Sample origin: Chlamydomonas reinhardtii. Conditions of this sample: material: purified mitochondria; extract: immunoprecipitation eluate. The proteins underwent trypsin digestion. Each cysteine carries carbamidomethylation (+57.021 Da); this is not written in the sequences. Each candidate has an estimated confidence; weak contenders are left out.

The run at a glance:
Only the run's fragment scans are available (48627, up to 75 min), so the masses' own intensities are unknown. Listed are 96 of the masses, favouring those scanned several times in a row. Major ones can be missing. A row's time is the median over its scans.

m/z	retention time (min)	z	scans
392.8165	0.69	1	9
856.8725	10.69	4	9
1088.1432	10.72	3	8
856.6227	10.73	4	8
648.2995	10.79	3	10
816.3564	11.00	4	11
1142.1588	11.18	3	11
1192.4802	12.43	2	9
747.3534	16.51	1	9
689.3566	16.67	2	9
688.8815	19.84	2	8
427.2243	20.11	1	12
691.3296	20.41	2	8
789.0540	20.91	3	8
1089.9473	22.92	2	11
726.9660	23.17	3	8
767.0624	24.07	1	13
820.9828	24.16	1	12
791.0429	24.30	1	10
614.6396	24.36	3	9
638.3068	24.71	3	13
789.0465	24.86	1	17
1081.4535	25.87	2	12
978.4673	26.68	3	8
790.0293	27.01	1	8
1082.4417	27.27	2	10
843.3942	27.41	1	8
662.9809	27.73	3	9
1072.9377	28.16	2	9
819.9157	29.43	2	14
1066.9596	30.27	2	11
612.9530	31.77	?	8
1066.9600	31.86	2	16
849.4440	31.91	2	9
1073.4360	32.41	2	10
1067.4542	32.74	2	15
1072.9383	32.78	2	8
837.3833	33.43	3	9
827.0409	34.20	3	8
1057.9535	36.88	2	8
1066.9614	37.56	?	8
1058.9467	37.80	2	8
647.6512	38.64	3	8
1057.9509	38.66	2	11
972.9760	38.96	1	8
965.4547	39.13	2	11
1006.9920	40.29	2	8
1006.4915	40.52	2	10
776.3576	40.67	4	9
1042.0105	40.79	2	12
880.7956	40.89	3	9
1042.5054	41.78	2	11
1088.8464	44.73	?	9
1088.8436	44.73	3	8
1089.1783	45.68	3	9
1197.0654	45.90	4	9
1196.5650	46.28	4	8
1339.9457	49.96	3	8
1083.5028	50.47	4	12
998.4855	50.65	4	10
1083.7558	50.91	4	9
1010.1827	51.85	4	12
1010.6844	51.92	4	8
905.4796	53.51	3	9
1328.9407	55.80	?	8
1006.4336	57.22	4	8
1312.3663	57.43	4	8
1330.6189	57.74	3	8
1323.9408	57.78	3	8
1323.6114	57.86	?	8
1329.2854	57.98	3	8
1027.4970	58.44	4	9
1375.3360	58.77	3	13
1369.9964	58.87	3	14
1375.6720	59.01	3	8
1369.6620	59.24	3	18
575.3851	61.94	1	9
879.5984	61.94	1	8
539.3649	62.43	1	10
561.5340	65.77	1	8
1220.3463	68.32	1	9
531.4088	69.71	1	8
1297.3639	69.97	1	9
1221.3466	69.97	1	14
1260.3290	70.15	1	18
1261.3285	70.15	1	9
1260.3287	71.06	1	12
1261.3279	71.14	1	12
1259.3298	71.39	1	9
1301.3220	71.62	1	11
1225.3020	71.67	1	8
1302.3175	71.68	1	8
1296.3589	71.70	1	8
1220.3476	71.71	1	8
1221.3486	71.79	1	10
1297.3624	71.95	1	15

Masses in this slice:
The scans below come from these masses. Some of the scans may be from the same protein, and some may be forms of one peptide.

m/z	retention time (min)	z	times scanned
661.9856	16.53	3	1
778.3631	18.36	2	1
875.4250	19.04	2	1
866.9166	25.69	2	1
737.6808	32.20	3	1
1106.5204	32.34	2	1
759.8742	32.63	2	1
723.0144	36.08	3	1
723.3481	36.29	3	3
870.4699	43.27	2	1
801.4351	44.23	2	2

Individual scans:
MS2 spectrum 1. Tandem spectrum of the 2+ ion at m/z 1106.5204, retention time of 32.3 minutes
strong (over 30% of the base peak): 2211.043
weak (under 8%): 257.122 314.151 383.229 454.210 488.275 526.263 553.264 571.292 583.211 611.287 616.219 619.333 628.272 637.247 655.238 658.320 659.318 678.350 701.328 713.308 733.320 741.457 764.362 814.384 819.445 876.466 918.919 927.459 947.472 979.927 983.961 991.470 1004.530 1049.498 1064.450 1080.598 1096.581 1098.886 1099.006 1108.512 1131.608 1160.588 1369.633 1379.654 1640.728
Candidates, best first:
#1 TGAGAGGVSSSGSGSSGAGSIMELAR at M+1 (90%)
Source protein: GTPase Der (CHLRE_03g172250v5, A0A2K3DX45)
Marked peaks: y4+ at 488.28, y5+ +M at 619.33, y7+ +SI at 819.45, y8+ +G at 876.47, y10+ +GA at 1004.53, y15+ at 1379.65, y18+ +SSS at 1640.73, y21++ +GGV at 927.46, y23++ +GA at 991.47, b8+ at 571.29, b9+ +S at 658.32, y12-H2O+ at 1160.59, y21-NH3++ at 918.92, b7-H2O+ at 454.21, b8-H2O+ at 553.26, b11-H2O+ at 814.38, p+ at 2211.04, b9+ isotope at 659.32

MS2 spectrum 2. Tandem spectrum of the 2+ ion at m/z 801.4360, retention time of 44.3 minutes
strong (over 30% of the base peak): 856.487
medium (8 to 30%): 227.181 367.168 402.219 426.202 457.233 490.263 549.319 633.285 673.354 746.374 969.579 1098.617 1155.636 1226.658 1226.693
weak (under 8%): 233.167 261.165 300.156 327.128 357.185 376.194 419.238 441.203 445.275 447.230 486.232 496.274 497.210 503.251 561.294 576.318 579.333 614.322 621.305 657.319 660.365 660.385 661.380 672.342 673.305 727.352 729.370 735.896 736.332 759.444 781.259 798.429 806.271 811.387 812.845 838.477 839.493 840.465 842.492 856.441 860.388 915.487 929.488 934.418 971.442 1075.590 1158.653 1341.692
Candidates, best first:
#1 FLDAGELPVVEVSAR (99%)
Source protein: GTPase Der (CHLRE_03g172250v5, A0A2K3DX45)
Marked peaks: y5+ at 561.29, y6+ +V at 660.37, y7+ +V at 759.44, y8+ +P at 856.49, y9+ +L at 969.58, y10+ +E at 1098.62, y11+ +G at 1155.64, y12+ +A at 1226.66, y13+ +D at 1341.69, b3+ +FLD at 376.19, b4+ +A at 447.23, b6+ +GE at 633.29, b7+ +L at 746.37, y8-H2O+ at 838.48, b5-H2O+ at 486.23, a2+ at 233.17, internal LDA at 300.16

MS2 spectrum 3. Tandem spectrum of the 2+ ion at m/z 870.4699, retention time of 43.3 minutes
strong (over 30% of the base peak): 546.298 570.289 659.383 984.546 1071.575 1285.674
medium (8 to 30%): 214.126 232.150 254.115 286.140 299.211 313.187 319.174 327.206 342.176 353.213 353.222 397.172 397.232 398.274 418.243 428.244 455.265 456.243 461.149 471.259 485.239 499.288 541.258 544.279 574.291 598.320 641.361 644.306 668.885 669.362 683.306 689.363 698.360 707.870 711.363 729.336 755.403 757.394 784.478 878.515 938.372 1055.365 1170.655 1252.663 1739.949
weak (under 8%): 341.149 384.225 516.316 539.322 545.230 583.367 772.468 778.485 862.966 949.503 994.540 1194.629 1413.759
Candidates, best first:
#1 AAALQDVSDPLLGAVSGR (99%)
Source protein: Methyltransferase type 11 domain-containing protein (CHLRE_13g584750v5, A0A2K3D0L9)
Marked peaks: y3+ +SGR at 319.17, y4+ +V at 418.24, y6+ +GA at 546.30, y7+ +L at 659.38, y8+ +L at 772.47, y10+ +DP at 984.55, y11+ +S at 1071.58, y12+ +V at 1170.66, y13+ +D at 1285.67, y14+ +Q at 1413.76, b4+ at 327.21, b5+ +Q at 455.27, b6+ +D at 570.29, b7+ +V at 669.36, b12+ at 1194.63, y5-H2O+ at 471.26, y7-H2O+ at 641.36, y14-H2O++ at 698.36, y15-NH3++ at 755.40, internal ALQ at 313.19, internal AALQ at 384.23, internal LQDV at 456.24

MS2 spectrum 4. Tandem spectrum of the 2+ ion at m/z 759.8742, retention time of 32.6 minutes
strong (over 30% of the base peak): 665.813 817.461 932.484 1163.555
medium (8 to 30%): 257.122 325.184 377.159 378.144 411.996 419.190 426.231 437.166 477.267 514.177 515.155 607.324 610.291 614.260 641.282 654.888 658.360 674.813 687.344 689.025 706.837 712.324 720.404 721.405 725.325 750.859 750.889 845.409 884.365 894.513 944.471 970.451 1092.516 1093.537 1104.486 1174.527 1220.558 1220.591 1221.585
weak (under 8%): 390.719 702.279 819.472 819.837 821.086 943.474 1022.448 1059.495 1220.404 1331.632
Candidates, best first:
#1 AVQGACDPLFVDAR (99%)
Source protein: Peroxin-3 (CHLRE_14g618450v5, A0A2K3CXS4)
Marked peaks: y5+ at 607.32, y6+ +L at 720.40, y7+ +P at 817.46, y8+ +D at 932.48, y9+ +C at 1092.52, y10+ +A at 1163.56, y11+ +G at 1220.56, y12++ +Q at 674.81, b7+ at 702.28, b10+ +PLF at 1059.50, y12-H2O++ at 665.81, p-H2O++ at 750.86

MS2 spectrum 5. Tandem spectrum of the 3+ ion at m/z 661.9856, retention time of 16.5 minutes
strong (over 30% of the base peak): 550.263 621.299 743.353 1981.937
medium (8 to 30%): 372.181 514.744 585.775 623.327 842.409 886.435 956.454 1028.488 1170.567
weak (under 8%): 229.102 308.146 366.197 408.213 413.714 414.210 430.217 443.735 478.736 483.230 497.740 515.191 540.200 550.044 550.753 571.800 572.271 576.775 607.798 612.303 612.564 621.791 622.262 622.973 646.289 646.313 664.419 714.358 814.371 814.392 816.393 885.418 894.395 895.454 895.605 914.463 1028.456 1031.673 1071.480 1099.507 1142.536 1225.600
Candidates, best first:
#1 SAGGRADVQADAAAPMGGPER (90%)
Source protein: GTPase Der (CHLRE_03g172250v5, A0A2K3DX45)
Marked peaks: y6+ at 646.29, y7+ +P at 743.35, y7++ at 372.18, y8+ +A at 814.39, y9+ +A at 885.42, y10+ +A at 956.45, y10++ at 478.74, y11+ +D at 1071.48, y12+ +A at 1142.54, b7++ at 308.15, b8+ +V at 714.36, b9+ +Q at 842.41, b11+ +AD at 1028.49, b11++ at 514.74, b12+ +A at 1099.51, b12++ at 550.26, b13+ +A at 1170.57, b13++ at 585.78, b14++ +A at 621.30, b6-NH3+ at 483.23, b10-H2O+ at 895.45, b13-H2O++ at 576.78, b14-H2O++ at 612.30, internal PM at 229.10

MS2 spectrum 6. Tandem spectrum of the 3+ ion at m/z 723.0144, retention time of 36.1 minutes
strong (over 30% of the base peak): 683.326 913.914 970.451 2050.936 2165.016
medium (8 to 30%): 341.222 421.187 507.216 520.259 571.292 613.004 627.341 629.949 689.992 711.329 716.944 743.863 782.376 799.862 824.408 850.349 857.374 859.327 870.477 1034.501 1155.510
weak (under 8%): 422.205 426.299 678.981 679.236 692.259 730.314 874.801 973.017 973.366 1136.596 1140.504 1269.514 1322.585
Candidates, best first:
#1 VQLLDDAEKEEDVYVMDR (99%)
Source protein: GTPase Der (CHLRE_03g172250v5, A0A2K3DX45)
Marked peaks: y3+ +MDR at 421.19, y4+ +V at 520.26, y5+ +Y at 683.33, y9+ at 1155.51, y13++ at 799.86, y14++ +D at 857.37, y15++ +L at 913.91, y16++ +L at 970.45, y17++ +Q at 1034.50, y17+++ at 689.99, b3+ +VQL at 341.22, b10++ at 571.29, b14++ at 824.41, y17-NH3+ at 2050.94, internal EDVY at 507.22

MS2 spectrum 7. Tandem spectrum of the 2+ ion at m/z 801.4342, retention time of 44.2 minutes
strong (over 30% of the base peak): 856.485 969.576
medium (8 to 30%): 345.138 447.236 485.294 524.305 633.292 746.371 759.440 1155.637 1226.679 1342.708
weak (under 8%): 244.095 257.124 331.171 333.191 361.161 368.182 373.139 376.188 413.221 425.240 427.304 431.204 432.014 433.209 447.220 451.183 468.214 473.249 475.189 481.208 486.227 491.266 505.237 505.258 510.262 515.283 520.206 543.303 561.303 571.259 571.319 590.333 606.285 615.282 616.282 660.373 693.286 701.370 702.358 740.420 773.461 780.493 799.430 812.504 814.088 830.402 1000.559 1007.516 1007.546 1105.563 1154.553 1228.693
Same precursor as scan 2 and at about the same time. Recurring here: that scan's b7+, y5+, y6+, y7+, y8+, y9+, y11+ and y12+.
Candidates, best first:
#1 FLDAGELPVVEVSAR (99%)
Source protein: GTPase Der (CHLRE_03g172250v5, A0A2K3DX45)
Marked peaks: y3+ +SAR at 333.19, y5+ +EV at 561.30, y6+ +V at 660.37, y7+ +V at 759.44, y8+ +P at 856.49, y9+ +L at 969.58, y9++ at 485.29, y11+ +GE at 1155.64, y12+ +A at 1226.68, b3+ +FLD at 376.19, b4+ +A at 447.22, b6+ +GE at 633.29, b7+ +L at 746.37, b5-H2O+ at 486.23, b6-H2O+ at 615.28, internal DAG at 244.10, internal DAGE at 373.14, internal PVVE at 425.24

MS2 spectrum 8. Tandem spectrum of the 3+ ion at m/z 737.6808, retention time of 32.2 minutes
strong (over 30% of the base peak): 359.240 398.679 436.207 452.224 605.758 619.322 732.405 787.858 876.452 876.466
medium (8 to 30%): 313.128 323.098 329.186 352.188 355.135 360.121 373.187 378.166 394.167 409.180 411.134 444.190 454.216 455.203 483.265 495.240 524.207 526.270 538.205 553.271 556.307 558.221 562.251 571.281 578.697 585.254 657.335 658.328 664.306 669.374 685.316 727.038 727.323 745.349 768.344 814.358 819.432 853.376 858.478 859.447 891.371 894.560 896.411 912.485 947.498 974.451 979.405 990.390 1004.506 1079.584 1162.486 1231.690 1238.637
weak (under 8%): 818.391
Candidates, best first:
#1 TGAGAGGVSSSGSGSSGAGSIMELAR (90%)
Source protein: GTPase Der (CHLRE_03g172250v5, A0A2K3DX45)
Marked peaks: y3+ +LAR at 359.24, y5+ +ME at 619.32, y6+ +I at 732.41, y7+ +S at 819.43, y8+ +G at 876.47, y9+ +A at 947.50, y10+ +G at 1004.51, b8+ at 571.28, b9+ +S at 658.33, b10+ +S at 745.35, y8-NH3+ at 859.45, b8-H2O+ at 553.27, b10-H2O+ at 727.32, b11-H2O+ at 814.36

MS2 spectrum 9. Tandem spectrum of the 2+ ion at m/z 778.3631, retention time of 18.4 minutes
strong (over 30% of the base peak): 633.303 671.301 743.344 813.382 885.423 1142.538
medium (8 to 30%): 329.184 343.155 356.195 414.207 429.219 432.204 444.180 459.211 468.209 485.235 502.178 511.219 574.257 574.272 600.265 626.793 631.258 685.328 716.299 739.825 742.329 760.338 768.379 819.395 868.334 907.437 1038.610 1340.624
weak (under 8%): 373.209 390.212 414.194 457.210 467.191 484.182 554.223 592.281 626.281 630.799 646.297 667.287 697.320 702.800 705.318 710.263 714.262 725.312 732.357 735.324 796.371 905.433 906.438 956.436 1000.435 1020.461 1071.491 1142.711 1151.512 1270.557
Against scan 5, this peptide measures about 428.22 Da lighter. Shared peaks include that scan's y6+, y7+, y9+, y11+ and y12+. Shifted by that mass: scan 5's b9+ to 414.19 (b4+ here), b11+ to 600.27 (b6+ here), b13+ to 742.33 (b8+ here).
Candidates, best first:
#1 ADVQADAAAPMGGPER (99%)
Source protein: GTPase Der (CHLRE_03g172250v5, A0A2K3DX45)
Marked peaks: y6+ at 646.30, y7+ +P at 743.34, y9+ +AA at 885.42, y11+ +DA at 1071.49, y12+ +A at 1142.54, y14++ +VQ at 685.33, b4+ at 414.19, b5+ +A at 485.24, b6+ +D at 600.27, b7+ +A at 671.30, b8+ +A at 742.33, b9+ +A at 813.38, y8-H2O+ at 796.37, y13-H2O++ at 626.79, b5-NH3+ at 468.21, b8-NH3+ at 725.31

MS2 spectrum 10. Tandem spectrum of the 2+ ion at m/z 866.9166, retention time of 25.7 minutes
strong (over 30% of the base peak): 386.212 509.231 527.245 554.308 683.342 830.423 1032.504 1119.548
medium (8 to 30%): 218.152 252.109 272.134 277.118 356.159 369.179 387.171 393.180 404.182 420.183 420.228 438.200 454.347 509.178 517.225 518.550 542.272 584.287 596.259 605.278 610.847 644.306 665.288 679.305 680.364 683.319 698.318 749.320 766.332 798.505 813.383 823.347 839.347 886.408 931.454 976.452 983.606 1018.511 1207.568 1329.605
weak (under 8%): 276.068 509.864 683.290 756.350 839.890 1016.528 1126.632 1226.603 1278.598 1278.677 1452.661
Candidates, best first:
#1 (pyro)-QVASSASSTTFEPAPGGR (99%)
Source protein: GTPase Der (CHLRE_03g172250v5, A0A2K3DX45)
Marked peaks: y4+ at 386.21, y6+ +PA at 554.31, y7+ +E at 683.34, y8+ +F at 830.42, y9+ +T at 931.45, y10+ +T at 1032.50, y11+ +S at 1119.55, b4+ at 369.18, b6+ +SA at 527.25, y3-NH3+ at 272.13, y8-NH3+ at 813.38, b5-H2O+ at 438.20, b6-H2O+ at 509.23, b7-H2O+ at 596.26, b8-H2O+ at 683.29, b14-H2O+ at 1329.61, internal FE at 277.12

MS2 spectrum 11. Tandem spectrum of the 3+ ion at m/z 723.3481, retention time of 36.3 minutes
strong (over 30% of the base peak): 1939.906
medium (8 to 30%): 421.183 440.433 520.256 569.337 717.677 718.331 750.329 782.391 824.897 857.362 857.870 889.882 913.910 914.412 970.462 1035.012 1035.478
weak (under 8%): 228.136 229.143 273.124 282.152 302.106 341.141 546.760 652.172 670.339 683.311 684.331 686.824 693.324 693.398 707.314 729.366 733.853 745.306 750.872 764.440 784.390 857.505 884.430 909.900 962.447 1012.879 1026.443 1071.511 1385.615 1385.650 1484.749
Candidates, best first:
#1 VQLLDDAEKEEDVYVMDR at M+1 (99%)
Source protein: GTPase Der (CHLRE_03g172250v5, A0A2K3DX45)
Marked peaks: y3+ +MDR at 421.18, y4+ +V at 520.26, y5+ +Y at 683.31, y6+ +V at 782.39, y8+ +ED at 1026.44, y14++ at 857.36, y15++ +L at 913.91, y16+ +L at 1939.91, y16++ at 970.46, b2+ +VQ at 228.14, b5+ +LLD at 569.34, b8+ +DAE at 884.43, b12+ at 1385.65, b12++ at 693.32, y2-NH3+ at 273.12, b12-H2O++ at 684.33, b13-H2O++ at 733.85, y14++ isotope at 857.87, y15++ isotope at 914.41

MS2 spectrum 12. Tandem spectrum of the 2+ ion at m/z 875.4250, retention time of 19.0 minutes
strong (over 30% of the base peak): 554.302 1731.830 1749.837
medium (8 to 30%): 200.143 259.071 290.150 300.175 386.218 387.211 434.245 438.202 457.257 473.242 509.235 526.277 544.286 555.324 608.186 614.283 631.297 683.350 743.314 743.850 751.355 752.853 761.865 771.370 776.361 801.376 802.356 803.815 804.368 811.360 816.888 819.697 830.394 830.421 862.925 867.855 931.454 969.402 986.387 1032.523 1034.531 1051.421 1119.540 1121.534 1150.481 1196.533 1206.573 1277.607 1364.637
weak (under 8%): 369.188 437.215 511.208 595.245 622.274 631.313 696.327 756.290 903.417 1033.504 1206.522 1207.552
Against scan 10, the neutral mass is about 17.02 Da heavier. Recurring here: scan 10's y4+, y6+, y7+, y8+, y9+, y10+ and y11+.
Candidates, best first:
#1 QVASSASSTTFEPAPGGR (99%)
Source protein: GTPase Der (CHLRE_03g172250v5, A0A2K3DX45)
Marked peaks: y4+ at 386.22, y5+ +A at 457.26, y6+ +P at 554.30, y7+ +E at 683.35, y8+ +F at 830.42, y9+ +T at 931.45, y10+ +T at 1032.52, y11+ +S at 1119.54, y12+ +S at 1206.57, y13+ +A at 1277.61, y16++ +ASS at 761.87, b5+ at 473.24, b7+ +AS at 631.30, b12+ at 1196.53, b14+ +PA at 1364.64, y4-NH3+ at 369.19, y16-H2O++ at 752.85, b7-NH3+ at 614.28, b9-H2O+ at 801.38, b9-NH3+ at 802.36, b10-NH3+ at 903.42, a2+ at 200.14, p+ at 1749.84

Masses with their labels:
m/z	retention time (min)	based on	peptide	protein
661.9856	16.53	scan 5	SAGGRADVQADAAAPMGGPER	GTPase Der (A0A2K3DX45)
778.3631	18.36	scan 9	ADVQADAAAPMGGPER	GTPase Der (A0A2K3DX45)
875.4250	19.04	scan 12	QVASSASSTTFEPAPGGR	GTPase Der (A0A2K3DX45)
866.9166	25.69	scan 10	(pyro)-QVASSASSTTFEPAPGGR	GTPase Der (A0A2K3DX45)
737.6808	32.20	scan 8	TGAGAGGVSSSGSGSSGAGSIMELAR	GTPase Der (A0A2K3DX45)
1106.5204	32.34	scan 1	TGAGAGGVSSSGSGSSGAGSIMELAR at M+1	GTPase Der (A0A2K3DX45)
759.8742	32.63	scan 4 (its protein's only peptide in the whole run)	AVQGACDPLFVDAR	Peroxin-3 (A0A2K3CXS4) (rests on one peptide)
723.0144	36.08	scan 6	VQLLDDAEKEEDVYVMDR	GTPase Der (A0A2K3DX45)
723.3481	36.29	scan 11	VQLLDDAEKEEDVYVMDR at M+1	GTPase Der (A0A2K3DX45)
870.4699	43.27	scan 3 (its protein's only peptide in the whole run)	AAALQDVSDPLLGAVSGR	Methyltransferase type 11 domain-containing protein (A0A2K3D0L9) (rests on one peptide)
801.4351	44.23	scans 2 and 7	FLDAGELPVVEVSAR	GTPase Der (A0A2K3DX45)

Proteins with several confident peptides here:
- Scans 1, 2, 5, 6, 7, 8, 9, 10, 11 and 12: 6 peptides of GTPase Der (CHLRE_03g172250v5, A0A2K3DX45). These scans cover residues 518-532, 699-724, 840-860, 894-911 and 942-959 of its 1046 residues.